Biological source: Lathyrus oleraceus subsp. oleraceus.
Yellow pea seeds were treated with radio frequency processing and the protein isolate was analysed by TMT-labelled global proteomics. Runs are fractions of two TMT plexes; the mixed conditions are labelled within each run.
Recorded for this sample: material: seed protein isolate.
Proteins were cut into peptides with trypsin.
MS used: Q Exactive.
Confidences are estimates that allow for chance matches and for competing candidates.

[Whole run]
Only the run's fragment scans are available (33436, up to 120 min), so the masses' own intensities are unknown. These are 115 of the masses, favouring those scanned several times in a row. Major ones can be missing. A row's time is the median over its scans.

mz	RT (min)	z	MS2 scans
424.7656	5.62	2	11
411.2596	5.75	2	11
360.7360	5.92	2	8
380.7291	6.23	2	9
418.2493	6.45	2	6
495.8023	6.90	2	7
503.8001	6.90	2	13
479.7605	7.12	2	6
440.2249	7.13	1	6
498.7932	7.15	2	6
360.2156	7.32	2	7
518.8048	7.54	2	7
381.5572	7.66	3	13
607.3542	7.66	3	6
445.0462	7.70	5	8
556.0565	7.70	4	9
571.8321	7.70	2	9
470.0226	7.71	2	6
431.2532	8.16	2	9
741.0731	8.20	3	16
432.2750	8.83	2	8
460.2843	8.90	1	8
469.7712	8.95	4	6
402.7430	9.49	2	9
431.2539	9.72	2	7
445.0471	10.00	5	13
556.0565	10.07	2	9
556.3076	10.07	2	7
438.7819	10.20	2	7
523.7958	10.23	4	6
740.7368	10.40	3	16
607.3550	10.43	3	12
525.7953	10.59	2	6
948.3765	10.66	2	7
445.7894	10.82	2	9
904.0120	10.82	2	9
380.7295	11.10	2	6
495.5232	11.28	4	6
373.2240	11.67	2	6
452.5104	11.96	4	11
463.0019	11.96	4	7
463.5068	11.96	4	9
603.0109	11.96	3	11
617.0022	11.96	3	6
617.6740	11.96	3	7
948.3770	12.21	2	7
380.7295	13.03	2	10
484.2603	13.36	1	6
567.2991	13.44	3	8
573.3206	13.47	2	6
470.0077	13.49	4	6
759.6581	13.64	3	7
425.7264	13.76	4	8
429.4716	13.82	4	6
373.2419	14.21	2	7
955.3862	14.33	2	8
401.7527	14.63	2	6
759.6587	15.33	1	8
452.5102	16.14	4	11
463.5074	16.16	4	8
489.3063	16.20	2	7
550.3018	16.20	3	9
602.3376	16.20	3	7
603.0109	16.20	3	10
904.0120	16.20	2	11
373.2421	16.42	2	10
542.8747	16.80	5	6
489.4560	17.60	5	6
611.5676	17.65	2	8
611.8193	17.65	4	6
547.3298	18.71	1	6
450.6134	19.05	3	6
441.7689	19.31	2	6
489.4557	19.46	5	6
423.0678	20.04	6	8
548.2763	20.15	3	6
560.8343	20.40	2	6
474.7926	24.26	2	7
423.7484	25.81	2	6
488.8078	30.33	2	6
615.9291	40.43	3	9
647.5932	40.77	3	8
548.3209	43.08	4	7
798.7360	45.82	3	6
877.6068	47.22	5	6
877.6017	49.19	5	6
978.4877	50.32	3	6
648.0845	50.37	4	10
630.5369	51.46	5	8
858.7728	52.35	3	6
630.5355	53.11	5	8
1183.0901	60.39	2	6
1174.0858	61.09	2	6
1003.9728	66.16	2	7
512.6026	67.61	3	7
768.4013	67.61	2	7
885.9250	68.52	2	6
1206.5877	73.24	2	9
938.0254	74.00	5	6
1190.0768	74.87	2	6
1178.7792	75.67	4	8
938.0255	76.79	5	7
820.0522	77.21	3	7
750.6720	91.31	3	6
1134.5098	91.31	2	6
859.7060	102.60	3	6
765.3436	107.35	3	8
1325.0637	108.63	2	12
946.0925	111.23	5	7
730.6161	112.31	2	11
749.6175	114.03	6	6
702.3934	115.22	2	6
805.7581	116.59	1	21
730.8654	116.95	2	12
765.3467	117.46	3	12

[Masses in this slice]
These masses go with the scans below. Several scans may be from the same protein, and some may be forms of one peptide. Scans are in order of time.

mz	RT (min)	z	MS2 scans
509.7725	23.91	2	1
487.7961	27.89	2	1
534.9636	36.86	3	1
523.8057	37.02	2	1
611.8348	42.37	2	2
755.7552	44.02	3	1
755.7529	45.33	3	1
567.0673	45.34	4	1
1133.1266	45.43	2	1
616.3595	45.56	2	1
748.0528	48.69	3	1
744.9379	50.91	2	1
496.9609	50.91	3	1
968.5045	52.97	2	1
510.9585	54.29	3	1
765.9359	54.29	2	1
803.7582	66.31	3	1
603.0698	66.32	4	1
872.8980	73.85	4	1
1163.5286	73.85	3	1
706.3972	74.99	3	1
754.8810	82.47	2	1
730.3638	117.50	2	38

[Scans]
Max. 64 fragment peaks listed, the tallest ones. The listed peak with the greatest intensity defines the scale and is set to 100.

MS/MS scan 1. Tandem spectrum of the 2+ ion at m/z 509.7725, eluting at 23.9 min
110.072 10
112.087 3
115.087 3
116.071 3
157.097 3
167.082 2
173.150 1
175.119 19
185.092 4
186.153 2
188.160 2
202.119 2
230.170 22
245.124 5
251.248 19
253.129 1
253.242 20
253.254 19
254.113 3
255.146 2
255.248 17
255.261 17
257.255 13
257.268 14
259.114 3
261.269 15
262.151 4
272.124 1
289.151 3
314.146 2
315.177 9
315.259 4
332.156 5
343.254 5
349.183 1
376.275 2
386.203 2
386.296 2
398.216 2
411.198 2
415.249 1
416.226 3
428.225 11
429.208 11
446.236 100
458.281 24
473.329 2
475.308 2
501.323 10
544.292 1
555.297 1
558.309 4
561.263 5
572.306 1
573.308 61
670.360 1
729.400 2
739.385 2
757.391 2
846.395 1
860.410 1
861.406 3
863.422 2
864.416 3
Peak labels:
  175.119 y1 +R
  262.151 y2 +S
  349.183 y3 +S
  446.236 y4 +P
  561.263 y5 +D
  343.254 b1 +[TMT6plex]-L
  458.281 b2 +D
  573.308 b3 +D
  670.360 b4 +P
  757.391 b5 +S
  245.124 y2-NH3
  332.156 y3-NH3
  428.225 y4-H2O
  429.208 y4-NH3
  555.297 b3-H2O
  739.385 b5-H2O
  315.259 a1
  729.400 a5
  157.097 int PS-CO
  167.082 int PS-H2O
  185.092 int PS
  254.113 int PSS-H2O
  272.124 int PSS
  112.087 Imm-R-NH3
  230.170 tag ion
Top hit: [TMT6plex]-LDDPSSR
Estimated confidence: 99%
Protein: Uncharacterized protein (KIW84_058306, A0A9D5ANV8)

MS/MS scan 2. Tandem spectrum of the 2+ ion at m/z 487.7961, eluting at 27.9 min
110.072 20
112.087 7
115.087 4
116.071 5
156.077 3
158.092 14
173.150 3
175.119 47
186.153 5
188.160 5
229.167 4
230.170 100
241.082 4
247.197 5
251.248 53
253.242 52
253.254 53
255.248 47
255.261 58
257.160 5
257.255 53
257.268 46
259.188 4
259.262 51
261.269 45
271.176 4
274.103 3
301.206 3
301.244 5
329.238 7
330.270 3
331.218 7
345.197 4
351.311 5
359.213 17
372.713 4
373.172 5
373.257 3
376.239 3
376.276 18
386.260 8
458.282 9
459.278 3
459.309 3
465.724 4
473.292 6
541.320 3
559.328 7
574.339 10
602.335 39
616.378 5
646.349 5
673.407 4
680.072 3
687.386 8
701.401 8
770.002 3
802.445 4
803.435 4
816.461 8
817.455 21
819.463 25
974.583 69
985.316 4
Peak labels:
  175.119 y1 +R
  373.257 y3 +VV
  646.349 y6 +GSE
  329.238 b1 +[TMT6plex]-V
  386.260 b2 +G
  473.292 b3 +S
  602.335 b4 +E
  701.401 b5 +V
  158.092 y1-NH3
  257.160 y2-NH3
  301.244 a1
  574.339 a4
  673.407 a5
  974.583 precursor
  112.087 Imm-R-NH3
  230.170 tag ion
Top hit: [TMT6plex]-VGSEVVR
Estimated confidence: 65%
Competing matches: other 35%
Protein: Enoyl reductase (ER) domain-containing protein (KIW84_012628, A0A9D5BI80), if the peptide is right

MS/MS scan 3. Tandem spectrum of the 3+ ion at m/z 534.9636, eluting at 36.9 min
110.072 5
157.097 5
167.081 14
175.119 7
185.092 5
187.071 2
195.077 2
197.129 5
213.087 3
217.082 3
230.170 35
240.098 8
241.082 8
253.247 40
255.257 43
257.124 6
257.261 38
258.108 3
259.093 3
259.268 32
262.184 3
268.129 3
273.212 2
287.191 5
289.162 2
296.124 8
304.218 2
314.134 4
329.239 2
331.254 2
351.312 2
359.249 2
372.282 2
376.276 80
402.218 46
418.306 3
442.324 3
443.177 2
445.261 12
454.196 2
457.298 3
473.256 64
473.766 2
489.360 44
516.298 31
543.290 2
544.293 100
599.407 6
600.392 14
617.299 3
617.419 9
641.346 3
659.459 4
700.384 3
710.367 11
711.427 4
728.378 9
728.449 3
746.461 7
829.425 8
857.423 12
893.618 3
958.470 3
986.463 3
Peak labels:
  376.276 y1 +K[TMT6plex]
  489.360 y2 +L
  617.419 y3 +Q
  746.461 y4 +E
  287.191 b1 +[TMT6plex]-G
  402.218 b2 +D
  473.256 b3 +A
  544.293 b4 +A
  641.346 b5 +P
  728.378 b6 +S
  857.423 b7 +E
  986.463 b8 +E
  359.249 y1-NH3
  599.407 y3-H2O
  600.392 y3-NH3
  728.449 y4-H2O
  710.367 b6-H2O
  445.261 a3
  516.298 a4
  700.384 a6
  829.425 a7
  958.470 a8
  157.097 int PS-CO
  167.081 int PS-H2O
  185.092 int PS
  187.071 int DA
  217.082 int SE
  240.098 int EQ-H2O
  241.082 int EE-H2O
  258.108 int EQ
  259.093 int EE
  296.124 int PSE-H2O
  314.134 int PSE
  443.177 int PSEE
  230.170 tag ion
Top hit: [TMT6plex]-GDAAPSEEQLK[TMT6plex]
Estimated confidence: 99%
Protein: Disease resistance response protein Pi49 (DRR49A, P14710)

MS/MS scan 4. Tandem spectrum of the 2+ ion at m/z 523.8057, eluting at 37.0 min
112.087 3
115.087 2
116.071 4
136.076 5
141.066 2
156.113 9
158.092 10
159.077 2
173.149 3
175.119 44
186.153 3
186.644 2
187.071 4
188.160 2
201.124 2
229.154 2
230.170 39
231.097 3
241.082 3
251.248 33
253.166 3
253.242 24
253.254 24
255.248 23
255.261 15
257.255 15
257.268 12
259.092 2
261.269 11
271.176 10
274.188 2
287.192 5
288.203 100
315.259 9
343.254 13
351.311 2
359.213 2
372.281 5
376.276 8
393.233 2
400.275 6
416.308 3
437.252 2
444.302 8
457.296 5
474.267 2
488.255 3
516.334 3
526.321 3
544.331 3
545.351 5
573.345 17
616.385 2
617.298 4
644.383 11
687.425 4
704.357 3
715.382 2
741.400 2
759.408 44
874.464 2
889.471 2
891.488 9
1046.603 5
Peak labels:
  175.119 y1 +R
  288.203 y2 +I
  474.267 y4 +AD
  704.357 y6 +TE
  343.254 b1 +[TMT6plex]-L
  444.302 b2 +T
  573.345 b3 +E
  644.383 b4 +A
  759.408 b5 +D
  158.092 y1-NH3
  271.176 y2-NH3
  741.400 b5-H2O
  315.259 a1
  416.308 a2
  545.351 a3
  616.385 a4
  1046.603 precursor
  159.077 int AD-CO
  187.071 int AD
  231.097 int TE
  112.087 Imm-R-NH3
  230.170 tag ion
Top hit: [TMT6plex]-LTEADIR
Estimated confidence: 85%
Competing matches: other 15%
Protein: GST C-terminal domain-containing protein (KIW84_073358, A0A9D4ZX85)

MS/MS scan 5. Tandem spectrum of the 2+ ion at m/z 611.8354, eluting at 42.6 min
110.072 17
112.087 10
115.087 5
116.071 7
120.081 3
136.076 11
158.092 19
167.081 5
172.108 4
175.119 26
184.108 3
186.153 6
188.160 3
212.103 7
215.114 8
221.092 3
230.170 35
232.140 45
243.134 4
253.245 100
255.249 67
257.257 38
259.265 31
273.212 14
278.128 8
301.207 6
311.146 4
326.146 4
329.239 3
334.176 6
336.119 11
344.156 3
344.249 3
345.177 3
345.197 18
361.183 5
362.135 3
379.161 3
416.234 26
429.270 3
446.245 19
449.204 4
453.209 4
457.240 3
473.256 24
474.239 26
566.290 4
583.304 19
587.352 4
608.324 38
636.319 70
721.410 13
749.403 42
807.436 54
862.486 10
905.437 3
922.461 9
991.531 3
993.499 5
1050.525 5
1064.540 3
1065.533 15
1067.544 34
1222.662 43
Peak labels:
  175.119 y1 +R
  232.140 y2 +G
  361.183 y3 +E
  587.352 y5 +IL
  807.436 y7 +GY
  922.461 y8 +D
  301.207 b1 +[TMT6plex]-A
  416.234 b2 +D
  473.256 b3 +G
  636.319 b4 +Y
  749.403 b5 +I
  862.486 b6 +L
  991.531 b7 +E
  158.092 y1-NH3
  215.114 y2-NH3
  344.156 y3-NH3
  457.240 y4-NH3
  905.437 y8-NH3
  273.212 a1
  608.324 a4
  721.410 a5
  1222.662 precursor
  334.176 int GYI
  336.119 int DGY
  449.204 int DGYI
  112.087 Imm-R-NH3
  136.076 Imm-Y
  230.170 tag ion
Top hit: [TMT6plex]-ADGYILEGR
Estimated confidence: 99%
Protein: 40S ribosomal protein S8 (KIW84_046117, A0A9D4XLY2)

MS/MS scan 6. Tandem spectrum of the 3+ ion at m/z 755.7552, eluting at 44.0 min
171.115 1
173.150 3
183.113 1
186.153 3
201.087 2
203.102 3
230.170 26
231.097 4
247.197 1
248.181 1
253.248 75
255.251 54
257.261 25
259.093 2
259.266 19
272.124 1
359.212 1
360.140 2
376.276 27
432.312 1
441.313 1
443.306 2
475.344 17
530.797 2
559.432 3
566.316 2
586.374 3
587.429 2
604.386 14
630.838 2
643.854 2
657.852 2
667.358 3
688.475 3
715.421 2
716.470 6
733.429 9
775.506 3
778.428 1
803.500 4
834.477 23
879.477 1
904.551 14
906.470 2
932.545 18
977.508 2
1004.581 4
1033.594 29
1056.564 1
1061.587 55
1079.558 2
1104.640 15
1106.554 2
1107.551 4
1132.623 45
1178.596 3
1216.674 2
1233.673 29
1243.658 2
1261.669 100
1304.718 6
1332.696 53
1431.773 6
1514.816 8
Peak labels:
  376.276 y1 +K[TMT6plex]
  475.344 y2 +V
  604.386 y3 +E
  733.429 y4 +E
  834.477 y5 +T
  1004.581 y7 +AV
  667.358 y10++ +EAE
  587.429 b1 +[TMT6plex]-K[TMT6plex]
  716.470 b2 +E
  803.500 b3 +S
  932.545 b4 +E
  1061.587 b5 +E
  1132.623 b6 +A
  1261.669 b7 +E
  1332.696 b8 +A
  1431.773 b9 +V
  586.374 y3-H2O
  715.421 y4-H2O
  1243.658 b7-H2O
  657.852 b8-H2O++
  1514.816 b10-H2O
  559.432 a1
  688.475 a2
  775.506 a3
  904.551 a4
  1033.594 a5
  1233.673 a7
  1304.718 a8
  171.115 int AV
  201.087 int EA
  203.102 int TE-CO
  231.097 int TE
  259.093 int EE
  272.124 int AEA
  360.140 int TEE
  230.170 tag ion
Top hit: [TMT6plex]-K[TMT6plex]ESEEAEAVTEEVK[TMT6plex]
Estimated confidence: 99%
Protein: 40S ribosomal protein S8 (KIW84_046117, A0A9D4XLY2)

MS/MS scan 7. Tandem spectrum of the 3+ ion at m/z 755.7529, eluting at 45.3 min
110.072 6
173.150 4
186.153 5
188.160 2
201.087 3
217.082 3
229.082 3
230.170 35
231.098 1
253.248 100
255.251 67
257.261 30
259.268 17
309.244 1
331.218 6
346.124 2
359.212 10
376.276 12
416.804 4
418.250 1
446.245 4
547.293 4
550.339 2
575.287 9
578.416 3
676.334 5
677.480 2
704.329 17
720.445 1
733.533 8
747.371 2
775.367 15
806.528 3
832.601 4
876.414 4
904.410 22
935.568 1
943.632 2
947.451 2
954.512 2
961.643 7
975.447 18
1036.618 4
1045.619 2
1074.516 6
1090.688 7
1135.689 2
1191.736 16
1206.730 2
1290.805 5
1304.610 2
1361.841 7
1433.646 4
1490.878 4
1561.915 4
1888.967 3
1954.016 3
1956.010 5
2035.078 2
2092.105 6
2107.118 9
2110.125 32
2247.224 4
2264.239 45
Peak labels:
  376.276 y1 +K[TMT6plex]
  733.533 y2 +K[TMT6plex]
  832.601 y3 +V
  416.804 y3++
  961.643 y4 +E
  1090.688 y5 +E
  1191.736 y6 +T
  1290.805 y7 +V
  1361.841 y8 +A
  1490.878 y9 +E
  1561.915 y10 +A
  359.212 b1 +[TMT6plex]-E
  446.245 b2 +S
  575.287 b3 +E
  704.329 b4 +E
  775.367 b5 +A
  904.410 b6 +E
  975.447 b7 +A
  1074.516 b8 +V
  1304.610 b10 +TE
  1433.646 b11 +E
  943.632 y4-H2O
  331.218 a1
  418.250 a2
  547.293 a3
  676.334 a4
  747.371 a5
  876.414 a6
  947.451 a7
  346.124 int SEE
  230.170 tag ion
Top hit: [TMT6plex]-ESEEAEAVTEEVK[TMT6plex]K[TMT6plex]
Estimated confidence: 99%
Protein: 40S ribosomal protein S8 (KIW84_046117, A0A9D4XLY2)

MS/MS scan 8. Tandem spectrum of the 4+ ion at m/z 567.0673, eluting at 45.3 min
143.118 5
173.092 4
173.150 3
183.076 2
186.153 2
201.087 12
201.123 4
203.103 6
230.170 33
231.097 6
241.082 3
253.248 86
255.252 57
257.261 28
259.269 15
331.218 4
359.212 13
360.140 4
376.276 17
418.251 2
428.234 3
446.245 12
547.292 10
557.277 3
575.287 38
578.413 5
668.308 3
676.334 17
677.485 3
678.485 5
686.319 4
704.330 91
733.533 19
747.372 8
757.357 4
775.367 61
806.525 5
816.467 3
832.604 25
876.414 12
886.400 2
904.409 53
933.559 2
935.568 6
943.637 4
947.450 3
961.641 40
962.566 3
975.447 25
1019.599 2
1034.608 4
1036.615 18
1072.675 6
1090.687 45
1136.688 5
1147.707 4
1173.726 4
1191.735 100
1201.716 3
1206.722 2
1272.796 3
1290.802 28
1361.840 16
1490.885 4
The same neutral mass as scan 7, at another charge and at about the same time. The peaks in common include that scan's y2, y3, y4, y5, y6, y7, y8 and y9.
Peak labels:
  376.276 y1 +K[TMT6plex]
  733.533 y2 +K[TMT6plex]
  832.604 y3 +V
  961.641 y4 +E
  1090.687 y5 +E
  1191.735 y6 +T
  1290.802 y7 +V
  1361.840 y8 +A
  1490.885 y9 +E
  359.212 b1 +[TMT6plex]-E
  446.245 b2 +S
  575.287 b3 +E
  704.330 b4 +E
  775.367 b5 +A
  904.409 b6 +E
  975.447 b7 +A
  943.637 y4-H2O
  1072.675 y5-H2O
  1173.726 y6-H2O
  1272.796 y7-H2O
  428.234 b2-H2O
  557.277 b3-H2O
  686.319 b4-H2O
  757.357 b5-H2O
  886.400 b6-H2O
  331.218 a1
  418.251 a2
  547.292 a3
  676.334 a4
  747.372 a5
  876.414 a6
  947.450 a7
  173.092 int EA-CO
  183.076 int EA-H2O
  201.087 int EA
  201.123 int VT
  203.103 int TE-CO
  231.097 int TE
  360.140 int TEE
  230.170 tag ion
Top hit: [TMT6plex]-ESEEAEAVTEEVK[TMT6plex]K[TMT6plex]
Estimated confidence: 99%
Protein: 40S ribosomal protein S8 (KIW84_046117, A0A9D4XLY2)

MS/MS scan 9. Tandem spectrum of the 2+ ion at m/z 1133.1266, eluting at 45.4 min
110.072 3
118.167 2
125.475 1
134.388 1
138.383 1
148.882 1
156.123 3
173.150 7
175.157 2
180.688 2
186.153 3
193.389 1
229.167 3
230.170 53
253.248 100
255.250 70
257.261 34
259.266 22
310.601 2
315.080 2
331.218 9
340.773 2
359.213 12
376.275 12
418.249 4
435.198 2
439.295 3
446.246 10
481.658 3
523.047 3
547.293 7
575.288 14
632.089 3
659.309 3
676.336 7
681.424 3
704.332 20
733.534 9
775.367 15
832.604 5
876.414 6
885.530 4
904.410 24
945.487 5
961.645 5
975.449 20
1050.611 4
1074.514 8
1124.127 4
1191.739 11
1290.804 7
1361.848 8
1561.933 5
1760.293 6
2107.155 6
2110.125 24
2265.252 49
The same neutral mass as scan 8, at another charge and at about the same time. Recurring here: that scan's b7, y1, y2, y3, y4, y6, y7 and y8.
Peak labels:
  376.275 y1 +K[TMT6plex]
  733.534 y2 +K[TMT6plex]
  832.604 y3 +V
  961.645 y4 +E
  1191.739 y6 +TE
  1290.804 y7 +V
  1361.848 y8 +A
  681.424 y8++
  1561.933 y10 +AE
  359.213 b1 +[TMT6plex]-E
  446.246 b2 +S
  575.288 b3 +E
  704.332 b4 +E
  775.367 b5 +A
  904.410 b6 +E
  975.449 b7 +A
  1074.514 b8 +V
  945.487 b13++
  331.218 a1
  418.249 a2
  547.293 a3
  676.336 a4
  876.414 a6
  1124.127 precursor-H2O++
  2265.252 precursor
  230.170 tag ion
Top hit: [TMT6plex]-ESEEAEAVTEEVK[TMT6plex]K[TMT6plex]
Estimated confidence: 99%
Protein: 40S ribosomal protein S8 (KIW84_046117, A0A9D4XLY2)

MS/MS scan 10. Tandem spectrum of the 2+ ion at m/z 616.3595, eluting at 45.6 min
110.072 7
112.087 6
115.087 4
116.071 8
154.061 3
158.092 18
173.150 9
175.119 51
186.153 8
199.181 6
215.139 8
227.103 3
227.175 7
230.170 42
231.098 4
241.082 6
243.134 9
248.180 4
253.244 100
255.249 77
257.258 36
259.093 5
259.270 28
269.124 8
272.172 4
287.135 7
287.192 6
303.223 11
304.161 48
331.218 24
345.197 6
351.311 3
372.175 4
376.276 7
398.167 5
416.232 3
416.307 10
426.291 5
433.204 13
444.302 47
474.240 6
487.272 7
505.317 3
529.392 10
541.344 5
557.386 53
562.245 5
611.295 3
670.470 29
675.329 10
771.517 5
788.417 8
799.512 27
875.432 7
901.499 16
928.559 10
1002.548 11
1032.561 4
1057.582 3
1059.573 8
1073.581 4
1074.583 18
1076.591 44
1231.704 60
Peak labels:
  175.119 y1 +R
  304.161 y2 +E
  433.204 y3 +E
  562.245 y4 +E
  675.329 y5 +L
  788.417 y6 +I
  901.499 y7 +L
  331.218 b1 +[TMT6plex]-T
  444.302 b2 +L
  557.386 b3 +I
  670.470 b4 +L
  799.512 b5 +E
  928.559 b6 +E
  158.092 y1-NH3
  287.135 y2-NH3
  426.291 b2-H2O
  303.223 a1
  416.307 a2
  529.392 a3
  771.517 a5
  1231.704 precursor
  199.181 int LI-CO
  215.139 int LE-CO
  227.175 int LI
  231.098 int EE-CO
  241.082 int EE-H2O
  243.134 int LE
  259.093 int EE
  372.175 int LEE
  112.087 Imm-R-NH3
  230.170 tag ion
Top hit: [TMT6plex]-TLILEEER
Estimated confidence: 99%
Protein: Small ribosomal subunit protein uS5 (KIW84_061277, A0A9D4W535)

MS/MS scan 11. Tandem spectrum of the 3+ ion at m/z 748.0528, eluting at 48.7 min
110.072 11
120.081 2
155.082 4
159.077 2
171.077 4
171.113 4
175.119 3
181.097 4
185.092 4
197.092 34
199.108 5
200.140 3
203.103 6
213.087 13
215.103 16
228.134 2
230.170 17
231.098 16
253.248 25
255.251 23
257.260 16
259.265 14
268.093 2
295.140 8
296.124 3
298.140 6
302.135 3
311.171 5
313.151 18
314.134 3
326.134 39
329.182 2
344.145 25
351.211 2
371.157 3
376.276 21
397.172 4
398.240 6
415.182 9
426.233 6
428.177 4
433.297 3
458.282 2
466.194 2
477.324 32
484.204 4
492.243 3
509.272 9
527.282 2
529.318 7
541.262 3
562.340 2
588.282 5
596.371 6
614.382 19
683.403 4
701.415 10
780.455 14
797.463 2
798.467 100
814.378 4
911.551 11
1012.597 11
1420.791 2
Peak labels:
  376.276 y1 +K[TMT6plex]
  477.324 y2 +T
  614.382 y3 +H
  701.415 y4 +S
  351.211 y4++
  798.467 y5 +P
  911.551 y6 +I
  1012.597 y7 +T
  215.103 b2 +[Acetyl]-AT
  344.145 b3 +E
  415.182 b4 +A
  596.371 y3-H2O
  683.403 y4-H2O
  780.455 y5-H2O
  1420.791 y11-NH3
  197.092 b2-H2O
  326.134 b3-H2O
  397.172 b4-H2O
  484.204 b5-H2O
  159.077 int AS
  171.113 int PT-CO
  181.097 int PT-H2O
  185.092 int PS
  199.108 int PT
  200.140 int NI-CO
  203.103 int TE-CO
  213.087 int DP
  228.134 int NI
  231.098 int TE
  295.140 int PTN-H2O
  296.124 int TDP-H2O
  302.135 int TEA
  311.171 int TNI-H2O
  313.151 int PTN
  314.134 int TDP
  329.182 int TNI
  426.233 int PTNI
  428.177 int DPTN
  527.282 int PTNIT
  110.072 Imm-H
  230.170 tag ion
Top hit: [Acetyl]-ATEASSTDPTNITIPSHTK[TMT6plex]
Estimated confidence: 99%
Protein: Enoyl reductase (ER) domain-containing protein (KIW84_012628, A0A9D5BI80)

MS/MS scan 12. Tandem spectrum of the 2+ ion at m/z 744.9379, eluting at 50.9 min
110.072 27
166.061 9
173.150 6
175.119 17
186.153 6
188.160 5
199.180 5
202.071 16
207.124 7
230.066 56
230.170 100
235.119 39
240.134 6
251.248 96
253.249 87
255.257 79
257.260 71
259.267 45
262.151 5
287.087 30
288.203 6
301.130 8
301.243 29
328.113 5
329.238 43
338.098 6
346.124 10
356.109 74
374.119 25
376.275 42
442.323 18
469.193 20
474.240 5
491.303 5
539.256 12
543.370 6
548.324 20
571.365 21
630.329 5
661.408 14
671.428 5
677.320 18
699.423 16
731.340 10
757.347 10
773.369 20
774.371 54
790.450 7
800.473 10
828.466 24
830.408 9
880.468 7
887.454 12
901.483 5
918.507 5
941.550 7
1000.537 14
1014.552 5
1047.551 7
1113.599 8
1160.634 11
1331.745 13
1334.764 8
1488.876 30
Peak labels:
  376.275 y1 +K[TMT6plex]
  491.303 y2 +D
  548.324 y3 +G
  661.408 y4 +L
  790.450 y5 +E
  918.507 y6 +Q
  1047.551 y7 +E
  1160.634 y8 +L
  329.238 b1 +[TMT6plex]-V
  442.323 b2 +L
  571.365 b3 +E
  699.423 b4 +Q
  828.466 b5 +E
  941.550 b6 +L
  1113.599 b8 +GD
  901.483 y6-NH3
  301.243 a1
  543.370 a3
  671.428 a4
  800.473 a5
  1488.876 precursor
  230.170 tag ion
Top hit: [TMT6plex]-VLEQELGDK[TMT6plex]
Estimated confidence: 99%
Protein: Glutathione S-transferase (KIW84_010133, A0A9D4YMK6)

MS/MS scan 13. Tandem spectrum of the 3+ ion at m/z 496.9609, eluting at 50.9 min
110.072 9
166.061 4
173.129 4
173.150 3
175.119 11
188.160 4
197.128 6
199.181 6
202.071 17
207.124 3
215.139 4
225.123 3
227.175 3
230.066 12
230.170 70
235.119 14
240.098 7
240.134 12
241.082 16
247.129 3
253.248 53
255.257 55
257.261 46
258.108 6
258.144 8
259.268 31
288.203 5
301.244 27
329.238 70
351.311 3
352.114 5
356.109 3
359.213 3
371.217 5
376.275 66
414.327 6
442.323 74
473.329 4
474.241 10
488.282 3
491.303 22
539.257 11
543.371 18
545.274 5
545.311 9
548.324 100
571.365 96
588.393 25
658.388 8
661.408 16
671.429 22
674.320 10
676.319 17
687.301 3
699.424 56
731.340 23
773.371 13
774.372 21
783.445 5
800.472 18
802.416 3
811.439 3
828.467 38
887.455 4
The same neutral mass as scan 12, in a different charge state and at about the same time. The peaks in common include scan 12's b2, b3, b4, b5, y1, y2, y3 and y4.
Peak labels:
  376.275 y1 +K[TMT6plex]
  491.303 y2 +D
  548.324 y3 +G
  661.408 y4 +L
  329.238 b1 +[TMT6plex]-V
  442.323 b2 +L
  571.365 b3 +E
  699.424 b4 +Q
  828.467 b5 +E
  811.439 b5-NH3
  301.244 a1
  414.327 a2
  543.371 a3
  671.429 a4
  800.472 a5
  240.098 int EQ-H2O
  258.108 int EQ
  230.170 tag ion
Top hit: [TMT6plex]-VLEQELGDK[TMT6plex]
Estimated confidence: 99%
Protein: Glutathione S-transferase (KIW84_010133, A0A9D4YMK6)
Looks chimeric with: [TMT6plex]-EDAEGVIGAELR/3 at m/z 496.60, with y1 175.119, y2 288.203, b2 474.241, y4 488.282, b3 545.274, y6 658.388, b4 674.320, b5 731.340

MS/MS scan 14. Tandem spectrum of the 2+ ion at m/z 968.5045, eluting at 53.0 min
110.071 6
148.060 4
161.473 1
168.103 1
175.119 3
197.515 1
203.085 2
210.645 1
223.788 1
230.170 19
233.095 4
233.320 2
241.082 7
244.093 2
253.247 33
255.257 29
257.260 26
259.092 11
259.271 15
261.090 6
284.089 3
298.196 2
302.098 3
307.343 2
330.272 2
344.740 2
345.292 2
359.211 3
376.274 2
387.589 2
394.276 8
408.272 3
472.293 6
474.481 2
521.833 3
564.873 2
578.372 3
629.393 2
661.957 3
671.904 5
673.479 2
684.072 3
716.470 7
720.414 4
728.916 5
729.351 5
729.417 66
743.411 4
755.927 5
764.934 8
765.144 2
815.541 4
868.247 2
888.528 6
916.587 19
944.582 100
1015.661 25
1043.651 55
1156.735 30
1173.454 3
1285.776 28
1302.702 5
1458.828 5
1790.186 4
Peak labels:
  148.060 y1 +E
  359.211 b1 +[TMT6plex]-E
  716.470 b2 +K[TMT6plex]
  815.541 b3 +V
  944.582 b4 +E
  1043.651 b5 +V
  1156.735 b6 +I
  1285.776 b7 +E
  671.904 b8++ +G
  729.417 b9++ +D
  764.934 b10++ +A
  259.092 y2-H2O
  720.414 b9-H2O++
  755.927 b10-H2O++
  916.587 a4
  1015.661 a5
  203.085 int AM
  233.095 int ME-CO
  244.093 int GDA
  261.090 int ME
  284.089 int EGD-H2O
  302.098 int EGD
  230.170 tag ion
Top hit: [TMT6plex]-EK[TMT6plex]VEVIEGDAMEE
Estimated confidence: 99%
Protein: Proteasome subunit beta (KIW84_035184, A0A9D5B5E5)

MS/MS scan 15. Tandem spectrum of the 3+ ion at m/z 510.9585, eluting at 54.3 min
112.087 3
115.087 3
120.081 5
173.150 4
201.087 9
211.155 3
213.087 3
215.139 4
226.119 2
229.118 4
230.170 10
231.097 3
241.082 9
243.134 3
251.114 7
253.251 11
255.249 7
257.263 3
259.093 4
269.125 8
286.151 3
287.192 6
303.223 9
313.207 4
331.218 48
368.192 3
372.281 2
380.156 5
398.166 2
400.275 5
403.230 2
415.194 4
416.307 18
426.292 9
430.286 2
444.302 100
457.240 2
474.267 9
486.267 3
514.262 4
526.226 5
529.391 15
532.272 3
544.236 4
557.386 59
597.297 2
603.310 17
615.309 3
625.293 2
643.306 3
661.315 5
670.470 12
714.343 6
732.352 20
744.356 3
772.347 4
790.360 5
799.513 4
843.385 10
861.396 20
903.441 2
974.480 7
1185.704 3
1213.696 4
Relative to scan 10, this peptide measures about 299.15 Da heavier. The peaks in common include scan 10's b1, b2, b3, b4 and b5. Shifted by that mass: that scan's y1 to 474.267 (y4 here), y2 to 603.310 (y5 here), y3 to 732.352 (y6 here), y4 to 861.396 (y7 here), y5 to 974.480 (y8 here).
Peak labels:
  474.267 y4
  603.310 y5 +E
  732.352 y6 +E
  861.396 y7 +E
  974.480 y8 +L
  331.218 b1 +[TMT6plex]-T
  444.302 b2 +L
  557.386 b3 +I
  670.470 b4 +L
  799.513 b5 +E
  1213.696 b8 +EER
  201.087 y2-H2O
  457.240 y4-NH3
  714.343 y6-H2O
  843.385 y7-H2O
  426.292 b2-H2O
  303.223 a1
  416.307 a2
  529.391 a3
  1185.704 a8
  215.139 int LE-CO
  229.118 int VE
  231.097 int EE-CO
  241.082 int EE-H2O
  243.134 int LE
  259.093 int EE
  286.151 int ER
  415.194 int EER
  514.262 int EERV
  544.236 int EEER
  112.087 Imm-R-NH3
  230.170 tag ion
Top hit: [TMT6plex]-TLILEEERVEA
Estimated confidence: 99%
Protein: Small ribosomal subunit protein uS5 (KIW84_061277, A0A9D4W535)

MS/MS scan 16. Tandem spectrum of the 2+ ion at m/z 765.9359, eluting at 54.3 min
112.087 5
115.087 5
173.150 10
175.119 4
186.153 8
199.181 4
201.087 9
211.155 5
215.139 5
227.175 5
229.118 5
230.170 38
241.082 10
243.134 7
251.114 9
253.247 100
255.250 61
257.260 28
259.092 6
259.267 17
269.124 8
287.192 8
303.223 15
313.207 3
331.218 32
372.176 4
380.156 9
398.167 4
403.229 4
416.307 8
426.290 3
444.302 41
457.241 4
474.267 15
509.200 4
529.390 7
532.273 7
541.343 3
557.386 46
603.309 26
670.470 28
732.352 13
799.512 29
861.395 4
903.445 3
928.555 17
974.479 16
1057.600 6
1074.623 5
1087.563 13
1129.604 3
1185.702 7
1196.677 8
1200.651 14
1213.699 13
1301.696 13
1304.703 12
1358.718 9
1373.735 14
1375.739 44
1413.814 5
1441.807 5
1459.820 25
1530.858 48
The same neutral mass as scan 15, at another charge and at about the same time. Recurring here: scan 15's b4, b5, b8, y4, y5, y6, y7 and y8.
Peak labels:
  474.267 y4
  603.309 y5 +E
  732.352 y6 +E
  861.395 y7 +E
  974.479 y8 +L
  1087.563 y9 +I
  1200.651 y10 +L
  331.218 b1 +[TMT6plex]-T
  444.302 b2 +L
  557.386 b3 +I
  670.470 b4 +L
  799.512 b5 +E
  928.555 b6 +E
  1057.600 b7 +E
  1213.699 b8 +R
  1441.807 b10 +VE
  201.087 y2-H2O
  457.241 y4-NH3
  426.290 b2-H2O
  1196.677 b8-NH3
  303.223 a1
  416.307 a2
  529.390 a3
  1185.702 a8
  1413.814 a10
  1530.858 precursor
  372.176 int LEE
  112.087 Imm-R-NH3
  230.170 tag ion
Top hit: [TMT6plex]-TLILEEERVEA
Estimated confidence: 99%
Protein: Small ribosomal subunit protein uS5 (KIW84_061277, A0A9D4W535)

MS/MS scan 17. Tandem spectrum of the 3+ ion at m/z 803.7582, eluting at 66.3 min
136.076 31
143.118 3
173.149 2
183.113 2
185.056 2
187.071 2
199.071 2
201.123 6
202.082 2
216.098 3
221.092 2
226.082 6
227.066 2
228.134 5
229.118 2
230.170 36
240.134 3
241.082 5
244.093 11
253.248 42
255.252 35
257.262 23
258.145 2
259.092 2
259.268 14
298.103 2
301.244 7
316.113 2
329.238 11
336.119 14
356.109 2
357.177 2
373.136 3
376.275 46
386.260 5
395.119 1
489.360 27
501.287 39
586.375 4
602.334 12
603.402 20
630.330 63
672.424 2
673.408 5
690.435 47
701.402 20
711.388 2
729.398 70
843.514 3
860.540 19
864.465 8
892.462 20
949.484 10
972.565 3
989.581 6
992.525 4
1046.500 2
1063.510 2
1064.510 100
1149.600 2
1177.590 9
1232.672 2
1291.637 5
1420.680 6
Peak labels:
  376.275 y1 +K[TMT6plex]
  489.360 y2 +L
  603.402 y3 +N
  690.435 y4 +S
  860.540 y6 +GL
  989.581 y7 +E
  1232.672 y9 +NE
  329.238 b1 +[TMT6plex]-V
  386.260 b2 +G
  501.287 b3 +D
  630.330 b4 +E
  729.398 b5 +V
  892.462 b6 +Y
  949.484 b7 +G
  1064.510 b8 +D
  1177.590 b9 +I
  1291.637 b10 +N
  1420.680 b11 +E
  586.375 y3-NH3
  672.424 y4-H2O
  673.408 y4-NH3
  843.514 y6-NH3
  972.565 y7-NH3
  711.388 b5-H2O
  1046.500 b8-H2O
  301.244 a1
  602.334 a4
  701.402 a5
  864.465 a6
  1149.600 a9
  183.113 int LS-H2O
  187.071 int EG
  201.123 int LS
  202.082 int SN
  216.098 int NE-CO
  221.092 int YG
  226.082 int NE-H2O
  228.134 int IN
  229.118 int EV
  240.134 int GLS-H2O
  241.082 int EE-H2O
  244.093 int NE
  258.145 int GLS
  259.092 int EE
  298.103 int EEG-H2O
  316.113 int EEG
  336.119 int YGD
  357.177 int INE
  373.136 int NEE
  136.076 Imm-Y
  230.170 tag ion
Top hit: [TMT6plex]-VGDEVYGDINEEGLSNLK[TMT6plex]
Estimated confidence: 99%
Protein: Enoyl reductase (ER) domain-containing protein (KIW84_012628, A0A9D5BI80)

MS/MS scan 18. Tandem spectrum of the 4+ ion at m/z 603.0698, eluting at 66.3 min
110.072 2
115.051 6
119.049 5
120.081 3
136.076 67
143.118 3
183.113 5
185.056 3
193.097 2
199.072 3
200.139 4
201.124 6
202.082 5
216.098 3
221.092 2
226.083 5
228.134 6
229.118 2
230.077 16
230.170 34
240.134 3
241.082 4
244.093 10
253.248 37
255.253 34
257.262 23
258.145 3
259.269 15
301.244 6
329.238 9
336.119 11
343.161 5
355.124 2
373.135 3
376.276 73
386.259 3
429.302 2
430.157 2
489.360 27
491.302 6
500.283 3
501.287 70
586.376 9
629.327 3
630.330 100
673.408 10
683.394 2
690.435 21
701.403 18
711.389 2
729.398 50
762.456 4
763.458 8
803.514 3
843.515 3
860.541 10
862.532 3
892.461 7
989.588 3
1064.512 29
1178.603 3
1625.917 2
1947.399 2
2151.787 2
The same neutral mass as scan 17, at another charge and at about the same time. Shared peaks include that scan's b5, b6, b8, y1, y2, y4, y6 and y7.
Peak labels:
  376.276 y1 +K[TMT6plex]
  489.360 y2 +L
  690.435 y4 +SN
  803.514 y5 +L
  860.541 y6 +G
  989.588 y7 +E
  329.238 b1 +[TMT6plex]-V
  386.259 b2 +G
  501.287 b3 +D
  630.330 b4 +E
  729.398 b5 +V
  892.461 b6 +Y
  1064.512 b8 +GD
  586.376 y3-NH3
  673.408 y4-NH3
  843.515 y6-NH3
  711.389 b5-H2O
  301.244 a1
  701.403 a5
  183.113 int LS-H2O
  193.097 int YG-CO
  200.139 int IN-CO
  201.124 int LS
  202.082 int SN
  216.098 int NE-CO
  221.092 int YG
  226.083 int NE-H2O
  228.134 int IN
  229.118 int EV
  240.134 int GLS-H2O
  244.093 int NE
  258.145 int GLS
  336.119 int YGD
  343.161 int DIN
  355.124 int NEE-H2O
  373.135 int NEE
  430.157 int NEEG
  136.076 Imm-Y
  230.170 tag ion
Top hit: [TMT6plex]-VGDEVYGDINEEGLSNLK[TMT6plex]
Estimated confidence: 99%
Protein: Enoyl reductase (ER) domain-containing protein (KIW84_012628, A0A9D5BI80)

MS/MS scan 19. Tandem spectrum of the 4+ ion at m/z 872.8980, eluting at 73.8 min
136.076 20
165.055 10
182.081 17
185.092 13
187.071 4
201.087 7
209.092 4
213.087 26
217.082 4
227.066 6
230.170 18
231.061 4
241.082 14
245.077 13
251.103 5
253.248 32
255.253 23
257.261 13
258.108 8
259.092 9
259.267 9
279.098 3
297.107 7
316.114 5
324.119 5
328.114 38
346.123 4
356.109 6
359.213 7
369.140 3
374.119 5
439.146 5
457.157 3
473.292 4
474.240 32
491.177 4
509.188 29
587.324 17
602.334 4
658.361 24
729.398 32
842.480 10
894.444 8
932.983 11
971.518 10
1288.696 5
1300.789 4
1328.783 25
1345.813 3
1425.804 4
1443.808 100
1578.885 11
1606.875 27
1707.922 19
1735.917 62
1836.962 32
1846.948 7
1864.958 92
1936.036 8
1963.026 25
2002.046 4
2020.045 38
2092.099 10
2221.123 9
Peak labels:
  182.081 y1 +Y
  297.107 y2 +D
  509.188 y4 +PD
  359.213 b1 +[TMT6plex]-E
  474.240 b2 +D
  587.324 b3 +L
  658.361 b4 +A
  729.398 b5 +A
  842.480 b6 +L
  971.518 b7 +E
  1328.783 b8 +K[TMT6plex]
  1443.808 b9 +D
  1606.875 b10 +Y
  1735.917 b11 +E
  1864.958 b12 +E
  932.983 b12++
  2092.099 b15 +VGA
  2221.123 b16 +E
  279.098 y2-H2O
  491.177 y4-H2O
  1425.804 b9-H2O
  1846.948 b12-H2O
  1300.789 a8
  1578.885 a10
  1707.922 a11
  1836.962 a12
  185.092 int PD-CO
  187.071 int EG
  201.087 int AE
  213.087 int PD
  217.082 int ED-CO
  227.066 int ED-H2O
  231.061 int DD
  241.082 int EE-H2O
  245.077 int ED
  258.108 int GAE
  259.092 int EE
  316.114 int AED
  328.114 int PDD
  356.109 int EDE-H2O
  374.119 int EDE
  457.157 int EPDD
  473.292 int K[TMT6plex]D
  602.334 int EK[TMT6plex]D
  136.076 Imm-Y
  230.170 tag ion
Top hit: [TMT6plex]-EDLAALEK[TMT6plex]DYEEVGAEGAEDEEEPDDY
Estimated confidence: 99%
Protein: Tubulin alpha chain (KIW84_071837, A0A9D4VJQ6)

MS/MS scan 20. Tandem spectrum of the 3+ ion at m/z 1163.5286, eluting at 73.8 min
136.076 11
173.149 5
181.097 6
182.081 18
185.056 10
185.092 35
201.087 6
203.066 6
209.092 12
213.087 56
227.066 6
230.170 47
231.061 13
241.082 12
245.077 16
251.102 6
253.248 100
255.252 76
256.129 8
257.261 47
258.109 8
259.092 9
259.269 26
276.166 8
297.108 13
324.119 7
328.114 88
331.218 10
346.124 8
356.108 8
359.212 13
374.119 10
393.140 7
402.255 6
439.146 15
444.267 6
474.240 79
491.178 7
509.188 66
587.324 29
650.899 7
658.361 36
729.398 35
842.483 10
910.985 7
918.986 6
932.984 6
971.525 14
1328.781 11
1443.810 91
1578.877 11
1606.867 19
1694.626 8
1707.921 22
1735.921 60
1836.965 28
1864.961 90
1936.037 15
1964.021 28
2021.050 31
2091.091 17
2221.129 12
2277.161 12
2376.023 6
The same neutral mass as scan 19, in a different charge state and at about the same time. The peaks in common include scan 19's b10, b11, b12, b12++, b16, y1, y2 and y4.
Peak labels:
  182.081 y1 +Y
  297.108 y2 +D
  509.188 y4 +PD
  359.212 b1 +[TMT6plex]-E
  474.240 b2 +D
  587.324 b3 +L
  658.361 b4 +A
  729.398 b5 +A
  842.483 b6 +L
  971.525 b7 +E
  1328.781 b8 +K[TMT6plex]
  1443.810 b9 +D
  1606.867 b10 +Y
  1735.921 b11 +E
  1864.961 b12 +E
  932.984 b12++
  1964.021 b13 +V
  2021.050 b14 +G
  2221.129 b16 +AE
  491.178 y4-H2O
  331.218 a1
  1578.877 a10
  1707.921 a11
  1836.965 a12
  1936.037 a13
  185.092 int PD-CO
  201.087 int AE
  203.066 int DD-CO
  213.087 int PD
  227.066 int ED-H2O
  231.061 int DD
  241.082 int EE-H2O
  245.077 int ED
  258.109 int GAE
  259.092 int EE
  328.114 int PDD
  356.108 int EDE-H2O
  374.119 int EDE
  136.076 Imm-Y
  230.170 tag ion
Top hit: [TMT6plex]-EDLAALEK[TMT6plex]DYEEVGAEGAEDEEEPDDY
Estimated confidence: 99%
Protein: Tubulin alpha chain (KIW84_071837, A0A9D4VJQ6)

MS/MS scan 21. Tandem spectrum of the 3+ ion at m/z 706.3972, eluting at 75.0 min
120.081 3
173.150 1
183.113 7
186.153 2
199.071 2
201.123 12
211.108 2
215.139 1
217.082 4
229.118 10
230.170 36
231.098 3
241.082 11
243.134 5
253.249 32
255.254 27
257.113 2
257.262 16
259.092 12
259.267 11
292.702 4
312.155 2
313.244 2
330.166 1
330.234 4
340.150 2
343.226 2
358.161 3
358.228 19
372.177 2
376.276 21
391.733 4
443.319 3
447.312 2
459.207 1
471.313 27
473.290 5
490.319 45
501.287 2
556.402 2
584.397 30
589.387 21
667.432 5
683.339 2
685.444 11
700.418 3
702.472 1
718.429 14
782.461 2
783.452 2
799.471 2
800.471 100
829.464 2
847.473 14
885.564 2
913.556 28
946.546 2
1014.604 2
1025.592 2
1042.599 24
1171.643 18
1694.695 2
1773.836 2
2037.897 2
Peak labels:
  376.276 y1 +K[TMT6plex]
  490.319 y2 +N
  589.387 y3 +V
  718.429 y4 +E
  847.473 y5 +E
  946.546 y6 +V
  358.228 b1 +[TMT6plex]-Q
  471.313 b2 +L
  584.397 b3 +L
  685.444 b4 +T
  800.471 b5 +D
  913.556 b6 +L
  1042.599 b7 +E
  1171.643 b8 +E
  473.290 y2-NH3
  700.418 y4-H2O
  829.464 y5-H2O
  667.432 b4-H2O
  782.461 b5-H2O
  783.452 b5-NH3
  330.234 a1
  443.319 a2
  556.402 a3
  885.564 a6
  1014.604 a7
  199.071 int TD-H2O
  201.123 int DL-CO
  215.139 int LT
  217.082 int TD
  229.118 int DL
  231.098 int EE-CO
  241.082 int EE-H2O
  243.134 int LE
  259.092 int EE
  312.155 int LTD-H2O
  330.166 int LTD
  340.150 int DLE-H2O
  358.161 int DLE
  372.177 int LEE
  459.207 int TDLE
  230.170 tag ion
Top hit: [TMT6plex]-QLLTDLEEVEEVNK[TMT6plex]
Estimated confidence: 99%
Protein: Trafficking protein particle complex subunit (KIW84_073584, A0A9D4ZWW4)

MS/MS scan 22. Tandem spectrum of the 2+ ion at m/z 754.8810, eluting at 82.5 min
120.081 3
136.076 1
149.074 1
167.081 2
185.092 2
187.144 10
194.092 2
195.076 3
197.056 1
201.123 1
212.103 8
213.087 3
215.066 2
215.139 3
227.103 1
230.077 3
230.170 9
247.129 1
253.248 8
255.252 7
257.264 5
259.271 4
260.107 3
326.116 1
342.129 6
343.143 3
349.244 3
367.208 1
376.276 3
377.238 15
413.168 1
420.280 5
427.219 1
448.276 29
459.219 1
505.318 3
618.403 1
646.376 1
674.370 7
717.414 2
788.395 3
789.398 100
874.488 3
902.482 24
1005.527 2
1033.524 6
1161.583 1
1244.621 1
Peak labels:
  247.129 y2 +ID
  377.238 b1 +[TMT6plex]-F
  448.276 b2 +A
  674.370 b4 +PE
  789.398 b5 +D
  902.482 b6 +I
  1033.524 b7 +M
  1161.583 b8 +Q
  1244.621 b9-H2O
  349.244 a1
  420.280 a2
  646.376 a4
  874.488 a6
  1005.527 a7
  187.144 int TI-CO
  215.139 int TI
  227.103 int PE
  260.107 int MQ
  342.129 int PED
  413.168 int APED
  120.081 Imm-F
  230.170 tag ion
Top hit: [TMT6plex]-FAPEDIMQTID
Estimated confidence: 99%
Protein: 60S ribosomal protein L26A (KIW84_020132, A0A9D5B266)

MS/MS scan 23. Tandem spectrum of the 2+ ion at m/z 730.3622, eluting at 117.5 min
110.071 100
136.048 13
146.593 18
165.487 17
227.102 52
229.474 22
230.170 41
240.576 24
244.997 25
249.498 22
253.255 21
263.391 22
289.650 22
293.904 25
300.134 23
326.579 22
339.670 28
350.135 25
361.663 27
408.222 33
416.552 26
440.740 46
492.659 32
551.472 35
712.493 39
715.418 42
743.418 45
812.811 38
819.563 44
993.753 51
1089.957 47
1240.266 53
Peak labels: no ion series assigned
Top hit: no reliable match

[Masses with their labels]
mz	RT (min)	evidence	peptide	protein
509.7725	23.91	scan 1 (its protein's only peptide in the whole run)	[TMT6plex]-LDDPSSR	Uncharacterized protein (A0A9D5ANV8) (rests on one peptide)
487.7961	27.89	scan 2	[TMT6plex]-VGSEVVR (uncertain)	Enoyl reductase (ER) domain-containing protein (A0A9D5BI80), if the peptide is right
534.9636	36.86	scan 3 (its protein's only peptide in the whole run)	[TMT6plex]-GDAAPSEEQLK[TMT6plex]	DRR49A (rests on one peptide)
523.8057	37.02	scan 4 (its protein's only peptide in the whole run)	[TMT6plex]-LTEADIR	GST C-terminal domain-containing protein (A0A9D4ZX85) (rests on one peptide)
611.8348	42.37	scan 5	[TMT6plex]-ADGYILEGR	40S ribosomal protein S8 (A0A9D4XLY2)
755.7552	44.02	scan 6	[TMT6plex]-K[TMT6plex]ESEEAEAVTEEVK[TMT6plex]	40S ribosomal protein S8 (A0A9D4XLY2)
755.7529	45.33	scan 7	[TMT6plex]-ESEEAEAVTEEVK[TMT6plex]K[TMT6plex]	40S ribosomal protein S8 (A0A9D4XLY2)
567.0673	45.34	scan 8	[TMT6plex]-ESEEAEAVTEEVK[TMT6plex]K[TMT6plex]	40S ribosomal protein S8 (A0A9D4XLY2)
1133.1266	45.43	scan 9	[TMT6plex]-ESEEAEAVTEEVK[TMT6plex]K[TMT6plex]	40S ribosomal protein S8 (A0A9D4XLY2)
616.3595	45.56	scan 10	[TMT6plex]-TLILEEER	Small ribosomal subunit protein uS5 (A0A9D4W535)
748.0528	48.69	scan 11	[Acetyl]-ATEASSTDPTNITIPSHTK[TMT6plex]	Enoyl reductase (ER) domain-containing protein (A0A9D5BI80)
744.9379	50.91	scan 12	[TMT6plex]-VLEQELGDK[TMT6plex]	Glutathione S-transferase (A0A9D4YMK6)
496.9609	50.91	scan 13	[TMT6plex]-VLEQELGDK[TMT6plex]	Glutathione S-transferase (A0A9D4YMK6)
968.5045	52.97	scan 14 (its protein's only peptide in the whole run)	[TMT6plex]-EK[TMT6plex]VEVIEGDAMEE	Proteasome subunit beta (A0A9D5B5E5) (rests on one peptide)
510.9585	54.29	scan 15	[TMT6plex]-TLILEEERVEA	Small ribosomal subunit protein uS5 (A0A9D4W535)
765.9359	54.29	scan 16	[TMT6plex]-TLILEEERVEA	Small ribosomal subunit protein uS5 (A0A9D4W535)
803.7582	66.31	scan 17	[TMT6plex]-VGDEVYGDINEEGLSNLK[TMT6plex]	Enoyl reductase (ER) domain-containing protein (A0A9D5BI80)
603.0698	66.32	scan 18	[TMT6plex]-VGDEVYGDINEEGLSNLK[TMT6plex]	Enoyl reductase (ER) domain-containing protein (A0A9D5BI80)
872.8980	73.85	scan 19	[TMT6plex]-EDLAALEK[TMT6plex]DYEEVGAEGAEDEEEPDDY	Tubulin alpha chain (A0A9D4VJQ6)
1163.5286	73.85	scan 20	[TMT6plex]-EDLAALEK[TMT6plex]DYEEVGAEGAEDEEEPDDY	Tubulin alpha chain (A0A9D4VJQ6)
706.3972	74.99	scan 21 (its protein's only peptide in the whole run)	[TMT6plex]-QLLTDLEEVEEVNK[TMT6plex]	Trafficking protein particle complex subunit (A0A9D4ZWW4) (rests on one peptide)
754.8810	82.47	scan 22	[TMT6plex]-FAPEDIMQTID	60S ribosomal protein L26A (A0A9D5B266)
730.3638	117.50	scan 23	unknown	-

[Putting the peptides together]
- Scans 5, 6, 7, 8 and 9: 3 peptides of 40S ribosomal protein S8 (KIW84_046117, A0A9D4XLY2). These scans cover residues 132-146 and 190-198 of its 216 residues.
- Scans 10, 15 and 16: 2 peptides of Small ribosomal subunit protein uS5 (KIW84_061277, A0A9D4W535). These scans cover residues 267-277 of its 277 residues.
- Scans 11, 17 and 18: 2 peptides of Enoyl reductase (ER) domain-containing protein (KIW84_012628, A0A9D5BI80). These scans cover residues 2-20 and 102-119 of its 328 residues. Scan 2 may belong here too.